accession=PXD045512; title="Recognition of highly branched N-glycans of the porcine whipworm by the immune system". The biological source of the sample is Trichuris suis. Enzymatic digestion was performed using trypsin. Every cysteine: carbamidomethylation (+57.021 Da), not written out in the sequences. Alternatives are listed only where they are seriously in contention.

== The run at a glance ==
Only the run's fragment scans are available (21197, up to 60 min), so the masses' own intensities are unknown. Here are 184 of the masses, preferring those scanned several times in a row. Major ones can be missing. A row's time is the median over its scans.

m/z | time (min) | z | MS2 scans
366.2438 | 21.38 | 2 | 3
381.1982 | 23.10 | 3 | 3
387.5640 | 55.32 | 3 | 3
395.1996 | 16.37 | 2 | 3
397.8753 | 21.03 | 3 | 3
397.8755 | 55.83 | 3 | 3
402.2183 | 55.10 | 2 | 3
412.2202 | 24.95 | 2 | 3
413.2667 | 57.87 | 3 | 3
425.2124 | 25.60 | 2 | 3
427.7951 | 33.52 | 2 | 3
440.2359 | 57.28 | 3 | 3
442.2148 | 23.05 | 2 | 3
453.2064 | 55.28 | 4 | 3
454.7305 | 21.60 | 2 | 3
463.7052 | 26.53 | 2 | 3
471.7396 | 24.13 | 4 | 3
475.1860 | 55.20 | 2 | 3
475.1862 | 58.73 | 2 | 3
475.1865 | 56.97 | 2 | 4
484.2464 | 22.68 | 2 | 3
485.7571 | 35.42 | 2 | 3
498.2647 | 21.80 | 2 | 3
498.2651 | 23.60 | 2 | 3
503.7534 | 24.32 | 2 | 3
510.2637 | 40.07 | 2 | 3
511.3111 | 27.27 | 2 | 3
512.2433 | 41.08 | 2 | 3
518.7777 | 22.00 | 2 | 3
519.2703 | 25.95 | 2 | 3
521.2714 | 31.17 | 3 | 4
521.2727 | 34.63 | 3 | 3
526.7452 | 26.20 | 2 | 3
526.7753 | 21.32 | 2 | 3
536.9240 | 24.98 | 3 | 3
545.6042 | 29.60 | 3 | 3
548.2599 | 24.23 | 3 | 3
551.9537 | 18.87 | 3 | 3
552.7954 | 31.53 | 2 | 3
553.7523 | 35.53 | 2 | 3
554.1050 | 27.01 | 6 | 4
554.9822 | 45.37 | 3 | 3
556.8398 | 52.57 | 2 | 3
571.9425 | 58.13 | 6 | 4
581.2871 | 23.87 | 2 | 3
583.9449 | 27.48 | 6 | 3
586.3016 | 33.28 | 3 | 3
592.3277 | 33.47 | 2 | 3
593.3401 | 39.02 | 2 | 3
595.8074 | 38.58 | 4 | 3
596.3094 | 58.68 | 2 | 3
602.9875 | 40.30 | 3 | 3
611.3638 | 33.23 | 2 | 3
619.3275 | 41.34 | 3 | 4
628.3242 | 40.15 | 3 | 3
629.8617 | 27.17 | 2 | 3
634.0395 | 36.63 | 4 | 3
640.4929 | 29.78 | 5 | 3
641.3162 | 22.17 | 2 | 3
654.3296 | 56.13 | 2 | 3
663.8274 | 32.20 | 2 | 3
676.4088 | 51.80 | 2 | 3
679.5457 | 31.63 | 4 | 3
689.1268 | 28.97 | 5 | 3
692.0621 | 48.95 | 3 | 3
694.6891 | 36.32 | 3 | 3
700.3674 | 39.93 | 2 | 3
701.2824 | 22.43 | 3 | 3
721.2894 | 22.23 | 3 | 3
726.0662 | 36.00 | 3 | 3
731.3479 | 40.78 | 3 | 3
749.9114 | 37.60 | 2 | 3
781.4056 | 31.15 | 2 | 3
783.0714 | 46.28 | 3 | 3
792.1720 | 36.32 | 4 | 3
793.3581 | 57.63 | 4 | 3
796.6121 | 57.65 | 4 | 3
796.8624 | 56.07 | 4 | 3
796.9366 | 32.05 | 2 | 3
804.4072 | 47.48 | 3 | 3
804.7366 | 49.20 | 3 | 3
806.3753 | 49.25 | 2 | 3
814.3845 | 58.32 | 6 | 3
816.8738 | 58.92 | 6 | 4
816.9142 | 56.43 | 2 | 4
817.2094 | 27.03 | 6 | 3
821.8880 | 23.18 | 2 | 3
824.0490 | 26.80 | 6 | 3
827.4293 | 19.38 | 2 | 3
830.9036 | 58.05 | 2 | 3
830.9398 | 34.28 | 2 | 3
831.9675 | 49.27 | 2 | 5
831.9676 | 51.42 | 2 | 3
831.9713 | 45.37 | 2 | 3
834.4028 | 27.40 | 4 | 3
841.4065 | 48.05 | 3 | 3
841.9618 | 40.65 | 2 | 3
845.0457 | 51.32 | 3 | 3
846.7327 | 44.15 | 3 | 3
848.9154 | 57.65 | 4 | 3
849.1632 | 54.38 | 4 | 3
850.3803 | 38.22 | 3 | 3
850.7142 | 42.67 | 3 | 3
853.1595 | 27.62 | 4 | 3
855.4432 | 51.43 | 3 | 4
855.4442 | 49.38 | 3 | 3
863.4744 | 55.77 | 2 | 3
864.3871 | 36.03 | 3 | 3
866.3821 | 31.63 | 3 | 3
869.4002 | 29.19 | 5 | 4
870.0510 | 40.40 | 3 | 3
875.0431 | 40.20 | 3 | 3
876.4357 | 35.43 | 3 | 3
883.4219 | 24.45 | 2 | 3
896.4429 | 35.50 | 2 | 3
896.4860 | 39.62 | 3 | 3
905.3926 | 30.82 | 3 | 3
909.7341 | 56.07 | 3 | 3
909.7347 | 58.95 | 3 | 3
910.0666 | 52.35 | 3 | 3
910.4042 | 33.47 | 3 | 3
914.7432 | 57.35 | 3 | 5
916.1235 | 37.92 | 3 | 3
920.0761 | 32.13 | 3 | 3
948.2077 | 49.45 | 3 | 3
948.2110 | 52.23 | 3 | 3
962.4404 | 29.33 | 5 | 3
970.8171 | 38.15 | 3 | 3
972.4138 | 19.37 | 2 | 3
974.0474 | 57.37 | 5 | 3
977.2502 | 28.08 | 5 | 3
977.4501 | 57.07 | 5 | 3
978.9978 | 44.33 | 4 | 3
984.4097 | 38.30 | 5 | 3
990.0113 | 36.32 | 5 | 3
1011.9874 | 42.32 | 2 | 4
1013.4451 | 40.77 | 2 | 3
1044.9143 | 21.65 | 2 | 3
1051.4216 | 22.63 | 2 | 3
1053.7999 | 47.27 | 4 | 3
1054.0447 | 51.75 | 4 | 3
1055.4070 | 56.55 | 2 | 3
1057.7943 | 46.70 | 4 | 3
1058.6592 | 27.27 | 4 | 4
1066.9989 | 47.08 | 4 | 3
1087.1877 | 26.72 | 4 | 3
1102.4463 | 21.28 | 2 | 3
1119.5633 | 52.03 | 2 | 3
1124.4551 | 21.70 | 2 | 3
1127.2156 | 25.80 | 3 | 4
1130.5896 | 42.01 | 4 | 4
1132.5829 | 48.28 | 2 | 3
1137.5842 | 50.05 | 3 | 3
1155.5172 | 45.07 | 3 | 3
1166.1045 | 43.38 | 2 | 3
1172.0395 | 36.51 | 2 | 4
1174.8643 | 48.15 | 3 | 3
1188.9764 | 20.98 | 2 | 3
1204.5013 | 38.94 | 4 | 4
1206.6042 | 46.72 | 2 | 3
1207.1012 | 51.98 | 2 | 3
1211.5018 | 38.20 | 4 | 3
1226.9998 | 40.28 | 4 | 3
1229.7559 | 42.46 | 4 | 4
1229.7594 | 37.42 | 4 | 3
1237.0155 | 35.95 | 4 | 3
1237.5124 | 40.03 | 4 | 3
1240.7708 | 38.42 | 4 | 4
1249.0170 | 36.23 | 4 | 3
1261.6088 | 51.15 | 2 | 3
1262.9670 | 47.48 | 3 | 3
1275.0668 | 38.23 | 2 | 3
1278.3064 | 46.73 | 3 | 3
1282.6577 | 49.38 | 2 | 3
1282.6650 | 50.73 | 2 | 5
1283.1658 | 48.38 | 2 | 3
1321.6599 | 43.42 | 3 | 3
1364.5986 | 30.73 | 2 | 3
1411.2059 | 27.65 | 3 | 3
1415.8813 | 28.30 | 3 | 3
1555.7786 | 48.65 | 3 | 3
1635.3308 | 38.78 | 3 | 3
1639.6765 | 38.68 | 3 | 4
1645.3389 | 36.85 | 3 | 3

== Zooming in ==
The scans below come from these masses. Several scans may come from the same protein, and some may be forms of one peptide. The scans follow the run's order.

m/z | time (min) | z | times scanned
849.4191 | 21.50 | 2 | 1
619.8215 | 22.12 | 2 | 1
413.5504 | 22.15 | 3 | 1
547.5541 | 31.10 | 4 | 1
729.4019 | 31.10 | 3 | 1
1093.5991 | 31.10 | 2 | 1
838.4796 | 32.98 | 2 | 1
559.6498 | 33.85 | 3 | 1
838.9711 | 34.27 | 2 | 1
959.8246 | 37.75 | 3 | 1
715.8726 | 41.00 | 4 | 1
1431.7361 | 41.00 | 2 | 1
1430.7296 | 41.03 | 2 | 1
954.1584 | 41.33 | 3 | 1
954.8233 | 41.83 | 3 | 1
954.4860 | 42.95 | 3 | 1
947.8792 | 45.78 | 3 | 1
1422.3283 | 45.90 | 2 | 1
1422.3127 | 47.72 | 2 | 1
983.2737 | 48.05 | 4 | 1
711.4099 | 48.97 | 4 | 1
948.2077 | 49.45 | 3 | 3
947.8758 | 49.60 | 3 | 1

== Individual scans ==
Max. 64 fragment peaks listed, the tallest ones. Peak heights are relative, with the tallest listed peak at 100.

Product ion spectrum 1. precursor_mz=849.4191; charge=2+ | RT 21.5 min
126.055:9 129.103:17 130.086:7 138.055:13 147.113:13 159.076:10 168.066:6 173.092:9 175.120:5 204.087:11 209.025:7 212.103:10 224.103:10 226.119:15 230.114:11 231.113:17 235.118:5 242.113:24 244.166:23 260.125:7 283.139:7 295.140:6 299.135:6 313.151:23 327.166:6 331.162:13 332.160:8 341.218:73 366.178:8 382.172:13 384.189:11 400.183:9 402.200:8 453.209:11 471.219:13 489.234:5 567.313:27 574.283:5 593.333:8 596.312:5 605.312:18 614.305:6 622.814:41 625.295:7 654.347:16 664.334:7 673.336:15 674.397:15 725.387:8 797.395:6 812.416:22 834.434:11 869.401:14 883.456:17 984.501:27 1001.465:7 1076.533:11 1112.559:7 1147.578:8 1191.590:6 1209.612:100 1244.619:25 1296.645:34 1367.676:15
First choice: ATSAASPQTASASPEPPK
Assignment confidence: high, 99%
Peak assignments:
y1-H2O 129.103
y1-NH3 130.086
y1 147.113
int. SA 159.076
b2 173.092
int. QT-H2O 212.103
int. PQ 226.119
int. QT 230.114
b3-H2O 242.113
y2 244.166
b3 260.125
b4-H2O 313.151
int. PQT 327.166
b4 331.162
y3 341.218
b5-H2O 384.189
b5 402.200
b6-H2O 471.219
b6 489.234
y5 567.313
y12++ 605.312
y6 654.347
y7 725.387
y8 812.416
b10-NH3 869.401
y9 883.456
y10 984.501
y11 1112.559
y12 1209.612
y13 1296.645
y14 1367.676

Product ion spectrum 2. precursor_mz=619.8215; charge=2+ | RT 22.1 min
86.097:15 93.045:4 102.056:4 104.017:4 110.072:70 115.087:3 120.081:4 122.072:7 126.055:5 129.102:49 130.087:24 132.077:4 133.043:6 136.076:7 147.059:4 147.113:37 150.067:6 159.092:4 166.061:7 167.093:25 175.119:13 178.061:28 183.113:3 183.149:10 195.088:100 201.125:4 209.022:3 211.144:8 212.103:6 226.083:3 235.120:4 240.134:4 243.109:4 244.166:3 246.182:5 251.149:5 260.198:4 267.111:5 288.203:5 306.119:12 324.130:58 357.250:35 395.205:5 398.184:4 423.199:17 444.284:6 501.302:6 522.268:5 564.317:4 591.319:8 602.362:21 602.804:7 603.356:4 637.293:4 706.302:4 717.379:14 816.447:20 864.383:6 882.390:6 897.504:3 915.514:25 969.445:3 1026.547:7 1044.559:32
First choice: GHEVVDTGSPIK
Assignment confidence: high, 99%
Peak assignments:
L/I immonium 86.097
E immonium 102.056
H immonium 110.072
y1-H2O 129.102
y1-NH3 130.087
y1 147.113
a2 167.093
int. PI-CO 183.149
b2 195.088
int. PI 211.144
y2 260.198
int. HE 267.111
b3-H2O 306.119
b3 324.130
y3 357.250
a4 395.205
b8++ 398.184
b4 423.199
y4 444.284
y5 501.302
b5 522.268
y11++ 591.319
b6 637.293
y7 717.379
y8 816.447
b9-H2O 864.383
b9 882.390
y9-H2O 897.504
y9 915.514
y10-H2O 1026.547
y10 1044.559

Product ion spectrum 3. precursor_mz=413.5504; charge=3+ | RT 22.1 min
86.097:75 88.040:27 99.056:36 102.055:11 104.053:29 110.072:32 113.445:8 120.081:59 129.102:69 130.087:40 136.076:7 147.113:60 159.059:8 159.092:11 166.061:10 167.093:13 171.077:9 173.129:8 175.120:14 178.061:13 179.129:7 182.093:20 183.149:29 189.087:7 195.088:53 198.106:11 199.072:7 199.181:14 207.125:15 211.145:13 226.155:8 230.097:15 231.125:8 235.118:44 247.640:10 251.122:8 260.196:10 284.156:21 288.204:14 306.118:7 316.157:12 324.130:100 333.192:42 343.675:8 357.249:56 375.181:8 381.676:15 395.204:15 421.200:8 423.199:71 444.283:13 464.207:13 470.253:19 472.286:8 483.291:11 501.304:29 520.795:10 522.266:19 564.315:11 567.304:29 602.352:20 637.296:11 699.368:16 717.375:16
The same neutral mass as scan 2, in a different charge state and at about the same time. Recurring here: that scan's b5, b6, y1, y2, y3, y4, y5 and y7.
First choice: GHEVVDTGSPIK
Assignment confidence: high, 99%
Peak assignments:
L/I immonium 86.097
D immonium 88.040
E immonium 102.055
H immonium 110.072
y1-H2O 129.102
y1-NH3 130.087
y1 147.113
a2 167.093
y3++ 179.129
int. PI-CO 183.149
b2 195.088
int. PI 211.145
y2 260.196
b3-H2O 306.118
b3 324.130
y3 357.249
a4 395.204
b4 423.199
y4 444.283
y5-H2O 483.291
y5 501.304
b5 522.266
y6 602.352
b6 637.296
y7-H2O 699.368
y7 717.375

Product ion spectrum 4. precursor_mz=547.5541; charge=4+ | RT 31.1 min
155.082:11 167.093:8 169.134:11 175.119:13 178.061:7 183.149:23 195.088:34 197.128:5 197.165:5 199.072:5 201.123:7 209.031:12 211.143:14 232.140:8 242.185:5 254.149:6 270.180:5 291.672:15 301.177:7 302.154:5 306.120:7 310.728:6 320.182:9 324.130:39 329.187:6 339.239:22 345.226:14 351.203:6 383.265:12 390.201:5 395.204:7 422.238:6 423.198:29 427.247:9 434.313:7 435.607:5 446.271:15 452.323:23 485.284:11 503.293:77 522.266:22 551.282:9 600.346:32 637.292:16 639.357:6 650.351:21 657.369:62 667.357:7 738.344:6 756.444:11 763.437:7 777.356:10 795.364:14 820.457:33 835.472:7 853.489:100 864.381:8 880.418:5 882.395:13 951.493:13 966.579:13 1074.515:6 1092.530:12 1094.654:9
First choice: GHEVVDTGSPIKIPVGPGTLGR selected as M+1
Assignment confidence: high, 99%
Peak assignments:
int. GP 155.082
a2 167.093
int. PV-CO 169.134
y1 175.119
int. PI-CO 183.149
b2 195.088
int. PV 197.128
int. PI 211.143
y2 232.140
int. IK 242.185
int. PVG 254.149
y6-H2O++ 291.672
b3-H2O 306.120
y7-H2O++ 320.182
b3 324.130
y7++ 329.187
int. PIK 339.239
y3 345.226
int. PVGP 351.203
a4 395.204
b4 423.198
y9++ 427.247
y13+++ 435.607
y4 446.271
int. PIKI 452.323
y5-H2O 485.284
y5 503.293
b5 522.266
y6 600.346
b6 637.292
y7-H2O 639.357
y7 657.369
b13++ 667.357
b7 738.344
y8 756.444
b8-H2O 777.356
b8 795.364
y9-H2O 835.472
y9 853.489
b9-H2O 864.381
b9 882.395
y10 966.579
b11-H2O 1074.515
b11 1092.530
y11 1094.654

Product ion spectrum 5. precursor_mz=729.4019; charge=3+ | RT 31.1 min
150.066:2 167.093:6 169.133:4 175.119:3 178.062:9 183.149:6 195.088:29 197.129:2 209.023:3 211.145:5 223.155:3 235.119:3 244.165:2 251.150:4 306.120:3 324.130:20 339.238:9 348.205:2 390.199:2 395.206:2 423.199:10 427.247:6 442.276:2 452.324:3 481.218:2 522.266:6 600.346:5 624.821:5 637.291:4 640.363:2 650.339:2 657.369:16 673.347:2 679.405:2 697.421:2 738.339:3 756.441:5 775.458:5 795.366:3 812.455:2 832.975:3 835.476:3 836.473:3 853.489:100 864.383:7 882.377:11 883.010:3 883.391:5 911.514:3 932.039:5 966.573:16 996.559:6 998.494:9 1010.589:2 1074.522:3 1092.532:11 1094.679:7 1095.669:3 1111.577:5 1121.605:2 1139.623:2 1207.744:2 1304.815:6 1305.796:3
Against scan 3, this peptide measures about 947.55 Da heavier. Shared peaks include that scan's b2, b3, b4, b5 and b6. Shifted by that mass: that scan's y1 to 1094.679 (y11 here), y2 to 1207.744 (y12 here), y3 to 1304.815 (y13 here).
First choice: GHEVVDTGSPIKIPVGPGTLGR
Assignment confidence: high, 99%
Peak assignments:
a2 167.093
int. PV-CO 169.133
y1 175.119
int. PI-CO 183.149
b2 195.088
int. PV 197.129
int. PI 211.145
b3-H2O 306.120
b3 324.130
int. PIK 339.238
a4 395.206
b4 423.199
y9++ 427.247
int. PIKI 452.324
b10-H2O++ 481.218
b5 522.266
y6 600.346
b6 637.291
y7 657.369
b7 738.339
y8 756.441
y16++ 775.458
b8 795.366
y17++ 832.975
y9-H2O 835.476
y9-NH3 836.473
y9 853.489
b9-H2O 864.383
y19++ 932.039
y10 966.573
y20++ 996.559
b11-H2O 1074.522
b11 1092.532
y11 1094.679
y12 1207.744
y13 1304.815

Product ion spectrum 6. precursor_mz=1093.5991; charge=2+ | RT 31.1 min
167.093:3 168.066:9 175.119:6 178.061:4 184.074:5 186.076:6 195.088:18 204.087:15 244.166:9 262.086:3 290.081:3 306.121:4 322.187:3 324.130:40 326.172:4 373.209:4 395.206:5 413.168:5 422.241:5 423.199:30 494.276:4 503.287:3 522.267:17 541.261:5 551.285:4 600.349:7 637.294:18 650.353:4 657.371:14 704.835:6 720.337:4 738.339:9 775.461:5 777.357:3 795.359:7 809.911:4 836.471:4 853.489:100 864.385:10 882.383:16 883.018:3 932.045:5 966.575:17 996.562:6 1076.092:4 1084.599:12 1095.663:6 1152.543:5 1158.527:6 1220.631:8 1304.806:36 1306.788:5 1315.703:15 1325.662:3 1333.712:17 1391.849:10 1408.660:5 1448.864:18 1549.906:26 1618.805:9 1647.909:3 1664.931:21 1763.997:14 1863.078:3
Same neutral mass as scan 5, at another charge and at about the same time. Shared peaks include scan 5's y6, y7, y9, y10, y13, y16++, y19++ and y20++.
First choice: GHEVVDTGSPIKIPVGPGTLGR
Assignment confidence: high, 99%
Peak assignments:
a2 167.093
y1 175.119
b2 195.088
b3-H2O 306.121
b3 324.130
a4 395.206
b4 423.199
a5 494.276
y5 503.287
b5 522.267
y6 600.349
b6 637.294
y7 657.371
b7-H2O 720.337
b7 738.339
y16++ 775.461
b8-H2O 777.357
b8 795.359
y9-NH3 836.471
y9 853.489
b9-H2O 864.385
b9 882.383
y19++ 932.045
y10 966.575
y20++ 996.562
precursor-H2O++ 1084.599
b12 1220.631
y13 1304.806
b13-H2O 1315.703
b13 1333.712
y14 1391.849
y15 1448.864
y16 1549.906
y17-NH3 1647.909
y17 1664.931
y18 1763.997
y19 1863.078

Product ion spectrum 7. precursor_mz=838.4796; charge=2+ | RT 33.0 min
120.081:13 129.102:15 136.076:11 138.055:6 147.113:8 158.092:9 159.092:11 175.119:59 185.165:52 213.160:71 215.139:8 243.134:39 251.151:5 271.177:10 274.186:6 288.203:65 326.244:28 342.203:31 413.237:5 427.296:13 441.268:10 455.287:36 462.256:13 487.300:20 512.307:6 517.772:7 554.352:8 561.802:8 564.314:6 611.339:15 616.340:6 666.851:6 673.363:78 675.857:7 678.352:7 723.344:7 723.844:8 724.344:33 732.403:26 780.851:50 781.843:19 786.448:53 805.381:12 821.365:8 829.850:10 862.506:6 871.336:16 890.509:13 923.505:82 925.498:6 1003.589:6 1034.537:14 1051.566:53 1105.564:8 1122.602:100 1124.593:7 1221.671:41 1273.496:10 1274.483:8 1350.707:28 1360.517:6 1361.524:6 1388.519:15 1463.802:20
First choice: LVLEVAQHLGENVVR
Assignment confidence: high, 99%
Peak assignments:
y1-NH3 158.092
y1 175.119
a2 185.165
b2 213.160
int. LE-CO 215.139
int. LE 243.134
int. HL 251.151
y2 274.186
b3 326.244
int. VLE 342.203
int. LEVA 413.237
int. VLEV 441.268
b4 455.287
y8++ 462.256
y4 487.300
y9-NH3++ 517.772
b5 554.352
y10++ 561.802
y11++ 611.339
y5 616.340
y12-H2O++ 666.851
y6 673.363
y12++ 675.857
y13++ 732.403
y7 786.448
b8 890.509
y8 923.505
b9 1003.589
y9-NH3 1034.537
y9 1051.566
y10 1122.602
y11 1221.671
y12 1350.707
y13 1463.802

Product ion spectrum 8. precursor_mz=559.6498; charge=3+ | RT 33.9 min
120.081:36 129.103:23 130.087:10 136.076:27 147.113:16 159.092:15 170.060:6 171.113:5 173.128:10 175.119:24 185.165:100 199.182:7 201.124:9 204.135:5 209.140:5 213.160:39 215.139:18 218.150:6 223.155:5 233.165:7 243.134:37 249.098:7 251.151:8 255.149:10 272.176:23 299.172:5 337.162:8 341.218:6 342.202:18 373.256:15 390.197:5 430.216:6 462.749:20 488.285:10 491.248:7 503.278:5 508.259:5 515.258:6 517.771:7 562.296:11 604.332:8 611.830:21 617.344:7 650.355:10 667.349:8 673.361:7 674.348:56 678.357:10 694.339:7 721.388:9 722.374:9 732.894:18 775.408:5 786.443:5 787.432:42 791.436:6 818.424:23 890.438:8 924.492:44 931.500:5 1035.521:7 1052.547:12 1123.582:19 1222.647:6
Relative to scan 7, this peptide measures about 0.98 Da heavier. Recurring here: scan 7's b2 and y1. Shifted by that mass, divided by the ion's charge: scan 7's y4 to 488.285, y6 to 674.348, y7 to 787.432, y8 to 924.492, y8++ to 462.749.
First choice: LVLEVAQHLGEN(deam)VVR
Assignment confidence: high, 98%
Peak assignments:
int. VA 171.113
y1 175.119
a2 185.165
b2 213.160
int. LE-CO 215.139
int. HL-CO 223.155
int. LE 243.134
int. HL 251.151
int. VAQ 299.172
int. AQH 337.162
int. VLE 342.202
y3 373.256
y8++ 462.749
y4 488.285
y9-H2O++ 517.771
y10++ 562.296
y11++ 611.830
y12-H2O++ 667.349
y6 674.348
y13++ 732.894
y7 787.432
y8 924.492
y9-NH3 1035.521
y9 1052.547
y10 1123.582
y11 1222.647

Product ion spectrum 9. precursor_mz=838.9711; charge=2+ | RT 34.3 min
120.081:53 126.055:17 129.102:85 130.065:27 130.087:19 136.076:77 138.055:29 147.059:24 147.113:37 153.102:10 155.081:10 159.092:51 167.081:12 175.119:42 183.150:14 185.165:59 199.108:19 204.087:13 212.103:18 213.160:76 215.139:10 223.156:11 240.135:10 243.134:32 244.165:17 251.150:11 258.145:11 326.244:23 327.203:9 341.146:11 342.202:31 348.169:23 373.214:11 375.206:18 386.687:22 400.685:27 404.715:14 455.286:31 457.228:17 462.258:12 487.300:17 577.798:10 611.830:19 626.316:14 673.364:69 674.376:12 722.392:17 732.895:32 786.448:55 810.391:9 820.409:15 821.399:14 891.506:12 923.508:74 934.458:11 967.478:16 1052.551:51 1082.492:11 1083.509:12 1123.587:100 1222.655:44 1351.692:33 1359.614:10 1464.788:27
The same neutral mass as scan 8, in a different charge state and at about the same time. A modification may sit on another residue here, which would move the fragments between the two sites. Recurring here: scan 8's b2, y1, y9, y10, y11, y11++ and y13++.
First choice: LVLEVAQ(deam)HLGENVVR
Assignment confidence: high, 99%
Peak assignments:
y1 175.119
a2 185.165
b2 213.160
int. LE-CO 215.139
int. HL-CO 223.156
int. LE 243.134
int. HL 251.150
b3 326.244
int. VLE 342.202
b4 455.286
y8++ 462.258
y4 487.300
y11++ 611.830
y6 673.364
y13++ 732.895
y7 786.448
y8 923.508
y9 1052.551
y10 1123.587
y11 1222.655
y12 1351.692
y13 1464.788

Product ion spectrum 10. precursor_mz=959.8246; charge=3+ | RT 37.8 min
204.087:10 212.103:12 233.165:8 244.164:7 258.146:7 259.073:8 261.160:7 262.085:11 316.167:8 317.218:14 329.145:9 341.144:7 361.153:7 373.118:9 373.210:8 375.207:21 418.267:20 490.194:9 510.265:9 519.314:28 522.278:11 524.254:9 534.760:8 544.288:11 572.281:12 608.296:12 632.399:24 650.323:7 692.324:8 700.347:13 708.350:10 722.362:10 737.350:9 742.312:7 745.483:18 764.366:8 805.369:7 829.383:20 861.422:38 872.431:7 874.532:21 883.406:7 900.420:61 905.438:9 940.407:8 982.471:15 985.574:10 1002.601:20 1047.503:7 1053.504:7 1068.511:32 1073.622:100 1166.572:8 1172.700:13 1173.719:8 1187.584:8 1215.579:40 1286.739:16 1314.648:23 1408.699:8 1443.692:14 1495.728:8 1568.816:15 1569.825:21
First choice: YSAIHQEAPAFVEM(ox)NVAQEILTTGIK selected as M+1
Assignment confidence: high, 99%
Peak assignments:
int. M(ox)N 262.085
int. PAF 316.167
y3 317.218
int. QEA 329.145
int. M(ox)NV 361.153
int. LTTG 373.210
y4 418.267
int. VEM(ox)N 490.194
y5 519.314
b10++ 534.760
a5 544.288
b5 572.281
b11++ 608.296
y6 632.399
b6 700.347
y7 745.483
b7 829.383
a8 872.431
y8 874.532
b8 900.420
b10 1068.511
y10 1073.622
y11 1172.700
a11 1187.584
b11 1215.579
y12 1286.739
b12 1314.648
b13 1443.692

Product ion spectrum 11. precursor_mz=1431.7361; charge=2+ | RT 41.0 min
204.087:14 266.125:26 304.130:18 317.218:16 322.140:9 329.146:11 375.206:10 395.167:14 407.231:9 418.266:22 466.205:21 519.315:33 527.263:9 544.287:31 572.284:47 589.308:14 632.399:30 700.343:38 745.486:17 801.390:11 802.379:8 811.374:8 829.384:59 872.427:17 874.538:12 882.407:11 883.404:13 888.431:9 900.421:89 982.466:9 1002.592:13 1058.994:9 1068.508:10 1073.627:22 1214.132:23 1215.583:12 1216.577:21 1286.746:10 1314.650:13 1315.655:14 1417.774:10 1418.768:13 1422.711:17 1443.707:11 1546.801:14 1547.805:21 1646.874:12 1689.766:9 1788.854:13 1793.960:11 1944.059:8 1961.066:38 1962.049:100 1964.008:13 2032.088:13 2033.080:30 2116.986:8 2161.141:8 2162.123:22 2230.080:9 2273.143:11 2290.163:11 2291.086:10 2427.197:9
First choice: YSAIHQEAPAFVEMN(deam)VAQEILTTGIK selected as M+1
Assignment confidence: fairly high, 90%
Peak assignments:
int. HQ 266.125
b3-H2O 304.130
y3 317.218
b3 322.140
int. QEA 329.146
int. HQE 395.167
y4 418.266
int. HQEA 466.205
y5 519.315
a5 544.287
b5 572.284
y6 632.399
b6 700.343
y7 745.486
a7 801.390
b7-H2O 811.374
b7 829.384
a8 872.427
y8 874.538
b8-H2O 882.407
b8-NH3 883.404
b8 900.421
y9 1002.592
b19++ 1058.994
b10 1068.508
y10 1073.627
y22++ 1214.132
b11 1215.583
b11 M+1 1216.577
b12 1314.650
b12 M+1 1315.655
y13 1418.768
precursor-NH3++ 1422.711
b13 1443.707
y14 1547.805
y15 1646.874
b15 1689.766
b16 1788.854
y16 1793.960
y18 1962.049
y19 2033.080
b19 2116.986
y20 2162.123
b20 2230.080
y21-NH3 2273.143
y21 2290.163
y22 2427.197

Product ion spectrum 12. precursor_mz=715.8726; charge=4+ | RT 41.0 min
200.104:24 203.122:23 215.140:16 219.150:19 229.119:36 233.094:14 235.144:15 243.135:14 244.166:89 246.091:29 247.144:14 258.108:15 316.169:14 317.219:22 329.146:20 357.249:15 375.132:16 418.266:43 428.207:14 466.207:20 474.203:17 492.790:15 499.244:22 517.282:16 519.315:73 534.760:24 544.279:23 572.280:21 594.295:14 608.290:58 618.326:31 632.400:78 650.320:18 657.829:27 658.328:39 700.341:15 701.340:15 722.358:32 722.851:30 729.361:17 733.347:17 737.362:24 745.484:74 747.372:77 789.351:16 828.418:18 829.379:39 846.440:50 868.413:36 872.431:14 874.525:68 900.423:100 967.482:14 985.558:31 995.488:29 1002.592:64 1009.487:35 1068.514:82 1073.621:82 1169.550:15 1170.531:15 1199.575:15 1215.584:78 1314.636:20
First choice: YSAIHQEAPAFVEMNVAQEILTTGIK
Assignment confidence: high, 99%
Peak assignments:
int. AQ 200.104
int. LT 215.140
int. FV-CO 219.150
int. VE 229.119
b2-H2O 233.094
int. EI 243.135
int. MN 246.091
int. FV 247.144
int. QE 258.108
y3 317.219
int. QEA 329.146
int. EMN 375.132
y4 418.266
int. HQEA 466.207
int. VEMN 474.203
y9-H2O++ 492.790
b9++ 499.244
y5 519.315
b10++ 534.760
int. PAFVE 544.279
b5 572.280
b11++ 608.290
y6 632.400
b12++ 657.829
b12++ M+1 658.328
b6 700.341
b13++ 722.358
y7 745.484
b7 829.379
a8 872.431
y8 874.525
b8 900.423
y9-NH3 985.558
y9 1002.592
b10 1068.514
y10 1073.621
b11 1215.584
b12 1314.636

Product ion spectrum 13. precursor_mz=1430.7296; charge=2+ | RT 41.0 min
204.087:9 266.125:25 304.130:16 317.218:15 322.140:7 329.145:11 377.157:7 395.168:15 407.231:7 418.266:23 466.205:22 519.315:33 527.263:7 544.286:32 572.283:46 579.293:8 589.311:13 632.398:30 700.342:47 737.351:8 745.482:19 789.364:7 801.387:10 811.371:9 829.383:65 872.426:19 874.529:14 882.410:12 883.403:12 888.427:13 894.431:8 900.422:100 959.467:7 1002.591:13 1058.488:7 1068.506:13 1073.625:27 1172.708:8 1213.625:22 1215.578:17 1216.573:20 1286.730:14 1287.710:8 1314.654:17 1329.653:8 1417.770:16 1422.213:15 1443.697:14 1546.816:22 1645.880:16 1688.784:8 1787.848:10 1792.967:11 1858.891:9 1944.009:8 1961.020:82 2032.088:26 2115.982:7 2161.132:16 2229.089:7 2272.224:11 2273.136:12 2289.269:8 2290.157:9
Same neutral mass as scan 12, in a different charge state and at about the same time. Shared peaks include scan 12's y3, y4, y5, y6, y7, y8, y9 and y10.
First choice: YSAIHQEAPAFVEMNVAQEILTTGIK
Assignment confidence: high, 99%
Peak assignments:
int. HQ 266.125
b3-H2O 304.130
y3 317.218
b3 322.140
int. QEA 329.145
int. HQE-H2O 377.157
int. HQE 395.168
y4 418.266
int. HQEA 466.205
y5 519.315
a5 544.286
b5 572.283
y6 632.398
b6 700.342
y7 745.482
a7 801.387
b7-H2O 811.371
b7 829.383
a8 872.426
y8 874.529
b8-H2O 882.410
b8-NH3 883.403
b16++ 894.431
b8 900.422
y9 1002.591
b19++ 1058.488
b10 1068.506
y10 1073.625
y11 1172.708
y22++ 1213.625
b11 1215.578
b11 M+1 1216.573
y12 1286.730
b12 1314.654
y13 1417.770
precursor-NH3++ 1422.213
b13 1443.697
y14 1546.816
y15 1645.880
b15 1688.784
b16 1787.848
y16 1792.967
b17 1858.891
y18-NH3 1944.009
y18 1961.020
y19 2032.088
b19 2115.982
y20 2161.132
b20 2229.089

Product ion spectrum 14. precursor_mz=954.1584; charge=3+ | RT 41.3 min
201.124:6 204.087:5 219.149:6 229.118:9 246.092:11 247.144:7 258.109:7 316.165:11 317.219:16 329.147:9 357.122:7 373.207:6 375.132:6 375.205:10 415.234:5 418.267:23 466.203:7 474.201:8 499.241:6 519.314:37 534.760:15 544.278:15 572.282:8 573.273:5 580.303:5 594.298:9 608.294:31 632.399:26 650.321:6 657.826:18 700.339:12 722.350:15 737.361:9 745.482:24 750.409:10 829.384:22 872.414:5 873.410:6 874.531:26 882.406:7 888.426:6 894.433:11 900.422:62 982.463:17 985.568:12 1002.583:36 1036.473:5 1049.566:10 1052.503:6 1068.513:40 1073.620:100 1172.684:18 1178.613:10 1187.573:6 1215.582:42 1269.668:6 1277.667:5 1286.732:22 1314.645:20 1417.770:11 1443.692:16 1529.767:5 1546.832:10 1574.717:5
The same neutral mass as scan 12, at another charge and at about the same time. Recurring here: scan 12's y3, y4, y5, y6, y7, y8, y9 and y10.
First choice: YSAIHQEAPAFVEMNVAQEILTTGIK
Assignment confidence: high, 99%
Peak assignments:
y4-NH3++ 201.124
int. FV-CO 219.149
int. VE 229.118
int. MN 246.092
int. FV 247.144
int. QE 258.109
int. PAF 316.165
y3 317.219
int. QEA 329.147
int. EMN-H2O 357.122
int. LTTG 373.207
int. EMN 375.132
int. PAFV 415.234
y4 418.267
int. HQEA 466.203
int. VEMN 474.201
b9++ 499.241
y5 519.314
b10++ 534.760
int. PAFVE 544.278
b5 572.282
b11++ 608.294
y6 632.399
b12++ 657.826
b6 700.339
b13++ 722.350
y7 745.482
b7 829.384
y8 874.531
b8-H2O 882.406
b16++ 894.433
b8 900.422
y9 1002.583
b10 1068.513
y10 1073.620
y11 1172.684
b11 1215.582
y12 1286.732
b12 1314.645
y13 1417.770
b13 1443.692

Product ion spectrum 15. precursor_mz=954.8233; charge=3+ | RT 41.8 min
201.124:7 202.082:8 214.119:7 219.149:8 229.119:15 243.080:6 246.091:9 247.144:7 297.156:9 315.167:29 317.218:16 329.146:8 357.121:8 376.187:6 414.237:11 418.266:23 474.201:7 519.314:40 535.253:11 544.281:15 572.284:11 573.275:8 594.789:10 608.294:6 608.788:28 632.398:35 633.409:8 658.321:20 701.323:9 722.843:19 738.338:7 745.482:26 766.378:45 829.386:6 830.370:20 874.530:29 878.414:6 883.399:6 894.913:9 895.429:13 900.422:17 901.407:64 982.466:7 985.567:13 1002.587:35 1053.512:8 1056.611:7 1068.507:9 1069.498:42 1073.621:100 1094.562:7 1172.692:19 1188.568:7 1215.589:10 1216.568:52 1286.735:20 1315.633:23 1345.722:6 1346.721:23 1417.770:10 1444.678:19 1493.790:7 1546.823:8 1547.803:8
First choice: YSAIHQ(deam)EAPAFVEMNVAQEILTTGIK selected as M+1
Assignment confidence: fairly high, 90%
Peak assignments:
y4-NH3++ 201.124
int. NV 214.119
int. FV-CO 219.149
int. VE 229.119
int. MN 246.091
int. FV 247.144
y3 317.218
int. AQE 329.146
int. FVE 376.187
y4 418.266
int. VEMN 474.201
y5 519.314
b10++ 535.253
int. PAFVE 544.281
b5 572.284
b11++ 608.788
y6 632.398
b12++ 658.321
b6 701.323
b13++ 722.843
y7 745.482
b7 830.370
y8 874.530
b8-H2O 883.399
b16++ 894.913
b8 901.407
y9-NH3 985.567
y9 1002.587
b10 1069.498
y10 1073.621
y11 1172.692
a11 1188.568
b11 1216.568
y12 1286.735
b12 1315.633
y13 1417.770
b13 1444.678
y14 1546.823

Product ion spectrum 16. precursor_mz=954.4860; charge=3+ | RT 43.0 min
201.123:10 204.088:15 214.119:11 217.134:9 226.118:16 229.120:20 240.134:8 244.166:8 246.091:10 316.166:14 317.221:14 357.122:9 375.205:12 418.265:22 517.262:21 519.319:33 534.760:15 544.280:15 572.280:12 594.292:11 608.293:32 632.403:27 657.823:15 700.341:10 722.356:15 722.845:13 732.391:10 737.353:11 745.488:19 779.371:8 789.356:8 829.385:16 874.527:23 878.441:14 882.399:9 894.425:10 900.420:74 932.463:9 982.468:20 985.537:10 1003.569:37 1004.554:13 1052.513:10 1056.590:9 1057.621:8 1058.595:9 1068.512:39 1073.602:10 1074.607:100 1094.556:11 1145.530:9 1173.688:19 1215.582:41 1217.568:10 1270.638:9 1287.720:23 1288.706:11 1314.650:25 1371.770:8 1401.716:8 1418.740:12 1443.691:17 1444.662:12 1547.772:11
Against scan 12, the neutral mass is about 0.97 Da heavier. Shared peaks include scan 12's b12++, b13++, y3, y4, y5, y6, y7 and y8. Shifted by that mass: scan 12's y9 to 1003.569, y10 to 1074.607.
First choice: YSAIHQEAPAFVEMNVAQ(deam)EILTTGIK
Assignment confidence: high, 99%
Peak assignments:
y4-NH3++ 201.123
int. NV 214.119
int. VE 229.120
int. APA 240.134
int. MN 246.091
int. PAF 316.166
y3 317.221
y4 418.265
y5 519.319
b10++ 534.760
int. PAFVE 544.280
b5 572.280
b11++ 608.293
y6 632.403
b12++ 657.823
b6 700.341
b13++ 722.356
y7 745.488
b7 829.385
y8 874.527
b8-H2O 882.399
b16++ 894.425
b8 900.420
y9 1003.569
y10-H2O 1056.590
b10 1068.512
y10 1074.607
y11 1173.688
b11 1215.582
y23++ 1270.638
y12 1287.720
b12 1314.650
y13-NH3 1401.716
y13 1418.740
b13 1443.691

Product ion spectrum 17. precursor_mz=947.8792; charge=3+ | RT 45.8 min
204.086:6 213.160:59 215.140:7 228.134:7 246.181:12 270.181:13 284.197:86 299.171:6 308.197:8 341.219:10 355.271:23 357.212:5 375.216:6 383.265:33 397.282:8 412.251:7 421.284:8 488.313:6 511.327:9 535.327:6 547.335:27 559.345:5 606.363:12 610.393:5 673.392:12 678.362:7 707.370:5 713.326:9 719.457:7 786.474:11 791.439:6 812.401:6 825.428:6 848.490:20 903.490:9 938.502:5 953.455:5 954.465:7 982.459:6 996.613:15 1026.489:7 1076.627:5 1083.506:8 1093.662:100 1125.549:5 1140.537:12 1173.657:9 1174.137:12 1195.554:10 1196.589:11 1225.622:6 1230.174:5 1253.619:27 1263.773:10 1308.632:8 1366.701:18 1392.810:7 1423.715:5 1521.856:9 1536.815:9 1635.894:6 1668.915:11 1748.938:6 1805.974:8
First choice: IVAVIGAVVDVHFEEGLPPILNALEVK
Assignment confidence: high, 99%
Peak assignments:
b2 213.160
int. LN 228.134
y2 246.181
int. VAV 270.181
b3 284.197
int. LNA 299.171
int. LPP 308.197
int. ILN 341.219
a4 355.271
y3-H2O 357.212
b4 383.265
int. LPPI 421.284
y4 488.313
int. PPILN 535.327
y10++ 547.335
y5 559.345
int. PPILNA 606.363
y6 673.392
y7 786.474
y16++ 903.490
y9 996.613
y10-NH3 1076.627
y10 1093.662
y22++ 1173.657
y23++ 1230.174
y12 1263.773
y13 1392.810
y14 1521.856
b16 1635.894
y15 1668.915
b17 1748.938
y16 1805.974

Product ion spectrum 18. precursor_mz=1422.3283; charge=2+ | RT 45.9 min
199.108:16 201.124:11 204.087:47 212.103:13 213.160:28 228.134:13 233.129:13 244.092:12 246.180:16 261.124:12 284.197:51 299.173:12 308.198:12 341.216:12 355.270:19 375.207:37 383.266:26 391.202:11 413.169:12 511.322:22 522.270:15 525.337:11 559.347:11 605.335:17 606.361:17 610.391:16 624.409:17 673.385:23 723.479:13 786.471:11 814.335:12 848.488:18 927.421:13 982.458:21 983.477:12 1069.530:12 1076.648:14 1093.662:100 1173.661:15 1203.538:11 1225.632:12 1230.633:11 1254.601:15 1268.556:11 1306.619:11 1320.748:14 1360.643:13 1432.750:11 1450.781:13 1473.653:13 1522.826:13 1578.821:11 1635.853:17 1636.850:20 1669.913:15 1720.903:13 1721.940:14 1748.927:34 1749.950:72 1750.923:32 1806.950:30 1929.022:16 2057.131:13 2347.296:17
First choice: IVAVIGAVVDVHFEEGLPPILNALEVK selected as M+2
Assignment confidence: fairly high, 90%
Peak assignments:
b2 213.160
int. GAV 228.134
y2 246.180
b3 284.197
int. LNA 299.173
int. LPP 308.198
int. ILN 341.216
a4 355.270
b4 383.266
y5 559.347
int. PPILNA 606.361
b7 624.409
y6 673.385
b8 723.479
y7 786.471
y10-NH3 1076.648
y10 1093.662
y22++ 1173.661
b13 1320.748
b16 1635.853
b16 M+1 1636.850
b17 1748.927

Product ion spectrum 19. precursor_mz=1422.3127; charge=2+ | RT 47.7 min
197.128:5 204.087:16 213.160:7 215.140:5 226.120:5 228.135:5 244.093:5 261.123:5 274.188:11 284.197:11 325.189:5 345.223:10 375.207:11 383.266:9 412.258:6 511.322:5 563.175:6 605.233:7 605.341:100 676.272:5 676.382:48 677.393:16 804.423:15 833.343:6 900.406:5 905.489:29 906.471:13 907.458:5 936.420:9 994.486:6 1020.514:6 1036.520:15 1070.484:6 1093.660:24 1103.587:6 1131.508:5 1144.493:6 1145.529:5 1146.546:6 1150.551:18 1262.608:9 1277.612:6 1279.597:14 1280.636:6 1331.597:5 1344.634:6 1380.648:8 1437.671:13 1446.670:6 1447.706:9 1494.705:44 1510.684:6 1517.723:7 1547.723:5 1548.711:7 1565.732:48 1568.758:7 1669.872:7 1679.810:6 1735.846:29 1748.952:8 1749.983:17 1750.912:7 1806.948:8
First choice: IVAVIGAVVDVHFEEGLPPILNALEVK selected as M+2
Assignment confidence: very low, 25%
Peak assignments:
b2 213.160
b3 284.197
b4 383.266
y10 1093.660
b17 1748.952

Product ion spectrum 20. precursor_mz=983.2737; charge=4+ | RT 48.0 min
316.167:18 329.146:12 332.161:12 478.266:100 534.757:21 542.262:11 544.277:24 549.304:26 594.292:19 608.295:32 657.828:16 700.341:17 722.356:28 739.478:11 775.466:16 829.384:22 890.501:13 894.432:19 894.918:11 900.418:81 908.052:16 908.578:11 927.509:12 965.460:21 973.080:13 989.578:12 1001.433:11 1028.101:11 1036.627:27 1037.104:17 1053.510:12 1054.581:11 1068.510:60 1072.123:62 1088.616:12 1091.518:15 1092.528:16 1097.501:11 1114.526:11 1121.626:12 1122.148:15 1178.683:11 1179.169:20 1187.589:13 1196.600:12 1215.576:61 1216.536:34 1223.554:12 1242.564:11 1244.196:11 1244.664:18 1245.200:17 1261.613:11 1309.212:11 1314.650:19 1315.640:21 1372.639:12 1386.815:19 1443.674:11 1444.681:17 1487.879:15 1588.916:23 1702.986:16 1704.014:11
Compared with scan 12, this peptide measures about 1069.60 Da heavier. The peaks in common include scan 12's b8, b10, b10++, b11, b11++, b12, b12++ and b13++. Shifted by that mass: scan 12's y3 to 1386.815 (y13 here), y4 to 1487.879 (y14 here), y5 to 1588.916 (y15 here).
First choice: YSAIHQEAPAFVEMNVAQEILTTGIKVVDLLAPYAK
Assignment confidence: high, 99%
Peak assignments:
int. PAF 316.167
int. QEA 329.146
int. APY 332.161
y4 478.266
b10++ 534.757
int. PAFVE 544.277
y5 549.304
b11++ 608.295
b12++ 657.828
b6 700.341
b13++ 722.356
y7 775.466
b7 829.384
y8 890.501
b16++ 894.432
b8 900.418
y17++ 908.052
y9 989.578
y19-NH3++ 1028.101
b10 1068.510
y20++ 1072.123
y10 1088.616
y22++ 1178.683
a11 1187.589
b11 1215.576
y23++ 1244.196
b12 1314.650
y13 1386.815
b13 1443.674
b13 M+1 1444.681
y14 1487.879
y15 1588.916

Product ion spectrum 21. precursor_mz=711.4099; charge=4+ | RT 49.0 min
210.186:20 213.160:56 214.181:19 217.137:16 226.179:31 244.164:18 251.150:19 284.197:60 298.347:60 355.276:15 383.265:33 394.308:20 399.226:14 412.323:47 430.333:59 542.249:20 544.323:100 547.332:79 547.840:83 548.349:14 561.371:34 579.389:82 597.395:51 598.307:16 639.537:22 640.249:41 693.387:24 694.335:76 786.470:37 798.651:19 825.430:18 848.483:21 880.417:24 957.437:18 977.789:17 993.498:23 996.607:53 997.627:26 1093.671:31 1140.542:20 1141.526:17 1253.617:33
First choice: IVAVIGAVVDVHFEEGLPPILNALEVK selected as M+1
Assignment confidence: low, 60%
Peak assignments:
b2 213.160
b3 284.197
b4 383.265
y10++ 547.332
y7 786.470
y9 996.607
y10 1093.671

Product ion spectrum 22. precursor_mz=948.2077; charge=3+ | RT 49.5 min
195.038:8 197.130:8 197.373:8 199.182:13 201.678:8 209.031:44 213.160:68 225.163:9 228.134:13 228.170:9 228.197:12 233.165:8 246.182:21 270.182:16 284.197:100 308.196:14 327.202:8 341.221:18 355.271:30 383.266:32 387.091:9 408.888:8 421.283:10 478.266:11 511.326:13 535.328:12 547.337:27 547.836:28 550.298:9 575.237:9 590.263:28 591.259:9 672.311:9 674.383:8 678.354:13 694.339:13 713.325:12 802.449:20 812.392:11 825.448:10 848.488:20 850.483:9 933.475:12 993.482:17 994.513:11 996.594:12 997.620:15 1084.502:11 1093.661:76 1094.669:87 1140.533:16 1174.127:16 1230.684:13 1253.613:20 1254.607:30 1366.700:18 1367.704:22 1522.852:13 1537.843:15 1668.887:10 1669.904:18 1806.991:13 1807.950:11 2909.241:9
First choice: none found

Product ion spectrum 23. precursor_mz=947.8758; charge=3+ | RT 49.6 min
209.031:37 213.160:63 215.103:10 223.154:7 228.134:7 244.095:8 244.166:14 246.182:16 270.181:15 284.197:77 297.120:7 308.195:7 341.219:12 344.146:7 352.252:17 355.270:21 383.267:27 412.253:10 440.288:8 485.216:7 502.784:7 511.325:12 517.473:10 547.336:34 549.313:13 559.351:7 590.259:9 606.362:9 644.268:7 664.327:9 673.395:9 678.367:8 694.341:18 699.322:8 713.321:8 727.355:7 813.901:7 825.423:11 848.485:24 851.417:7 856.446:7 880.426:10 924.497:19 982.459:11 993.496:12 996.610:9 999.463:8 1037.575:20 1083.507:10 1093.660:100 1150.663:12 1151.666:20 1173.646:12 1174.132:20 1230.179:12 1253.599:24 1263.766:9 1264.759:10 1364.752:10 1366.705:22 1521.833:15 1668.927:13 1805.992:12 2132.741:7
Same precursor as scan 17, but 4 min later. The peaks in common include scan 17's y10, y10++, y12, y14, y15, y16, y22++ and y23++.
First choice: IVAVIGAVVDVHFEEGLPPILNALEVK
Assignment confidence: high, 99%
Peak assignments:
b2 213.160
int. VD 215.103
int. LN 228.134
y2 246.182
int. VAV 270.181
b3 284.197
int. LPP 308.195
int. ILN 341.219
a4 355.270
b4 383.267
y10++ 547.336
y5 559.351
int. PPILNA 606.362
y6 673.395
y9 996.610
y10 1093.660
y22++ 1173.646
y23++ 1230.179
y12 1263.766
y12 M+1 1264.759
y26++ 1364.752
y14 1521.833
y15 1668.927
y16 1805.992

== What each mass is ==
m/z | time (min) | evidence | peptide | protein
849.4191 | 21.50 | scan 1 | ATSAASPQTASASPEPPK | ATP synthase subunit beta (A0A085NIG7)
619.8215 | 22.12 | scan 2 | GHEVVDTGSPIK | ATP synthase subunit beta (A0A085NIG7)
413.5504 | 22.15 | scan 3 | GHEVVDTGSPIK | ATP synthase subunit beta (A0A085NIG7)
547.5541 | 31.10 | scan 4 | GHEVVDTGSPIKIPVGPGTLGR selected as M+1 | ATP synthase subunit beta (A0A085NIG7)
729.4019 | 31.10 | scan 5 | GHEVVDTGSPIKIPVGPGTLGR | ATP synthase subunit beta (A0A085NIG7)
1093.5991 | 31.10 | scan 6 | GHEVVDTGSPIKIPVGPGTLGR | ATP synthase subunit beta (A0A085NIG7)
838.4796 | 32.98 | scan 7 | LVLEVAQHLGENVVR | ATP synthase subunit beta (A0A085NIG7)
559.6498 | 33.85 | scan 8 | LVLEVAQHLGEN(deam)VVR | ATP synthase subunit beta (A0A085NIG7)
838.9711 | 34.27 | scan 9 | LVLEVAQ(deam)HLGENVVR | ATP synthase subunit beta (A0A085NIG7)
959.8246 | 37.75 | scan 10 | YSAIHQEAPAFVEM(ox)NVAQEILTTGIK selected as M+1 | ATP synthase subunit beta (A0A085NIG7)
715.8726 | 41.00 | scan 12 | YSAIHQEAPAFVEMNVAQEILTTGIK | ATP synthase subunit beta (A0A085NIG7)
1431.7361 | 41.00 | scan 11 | YSAIHQEAPAFVEMN(deam)VAQEILTTGIK selected as M+1 | ATP synthase subunit beta (A0A085NIG7)
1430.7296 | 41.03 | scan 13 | YSAIHQEAPAFVEMNVAQEILTTGIK | ATP synthase subunit beta (A0A085NIG7)
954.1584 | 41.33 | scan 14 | YSAIHQEAPAFVEMNVAQEILTTGIK | ATP synthase subunit beta (A0A085NIG7)
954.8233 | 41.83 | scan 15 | YSAIHQ(deam)EAPAFVEMNVAQEILTTGIK selected as M+1 | ATP synthase subunit beta (A0A085NIG7)
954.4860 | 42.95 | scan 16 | YSAIHQEAPAFVEMNVAQ(deam)EILTTGIK | ATP synthase subunit beta (A0A085NIG7)
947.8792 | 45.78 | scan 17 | IVAVIGAVVDVHFEEGLPPILNALEVK | ATP synthase subunit beta (A0A085NIG7)
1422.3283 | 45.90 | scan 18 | IVAVIGAVVDVHFEEGLPPILNALEVK selected as M+2 | ATP synthase subunit beta (A0A085NIG7)
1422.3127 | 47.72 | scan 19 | IVAVIGAVVDVHFEEGLPPILNALEVK selected as M+2 (only a guess) | ATP synthase subunit beta (A0A085NIG7), if the peptide is right
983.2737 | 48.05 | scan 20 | YSAIHQEAPAFVEMNVAQEILTTGIKVVDLLAPYAK | ATP synthase subunit beta (A0A085NIG7)
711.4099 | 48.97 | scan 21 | IVAVIGAVVDVHFEEGLPPILNALEVK selected as M+1 (uncertain) | ATP synthase subunit beta (A0A085NIG7), if the peptide is right
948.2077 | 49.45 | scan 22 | unknown | -
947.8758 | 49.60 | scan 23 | IVAVIGAVVDVHFEEGLPPILNALEVK | ATP synthase subunit beta (A0A085NIG7)

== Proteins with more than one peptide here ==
- Scans 1, 2, 3, 4, 5, 6, 7, 8, 9, 10, 11, 12, 13, 14, 15, 16, 17, 18, 20 and 23: 7 peptides of ATP synthase subunit beta (M514_04533, A0A085NIG7). These scans cover residues 64-81, 90-116, 122-136, 149-170 and 190-225 of its 1518 residues. Scans 19 and 21 may belong here too.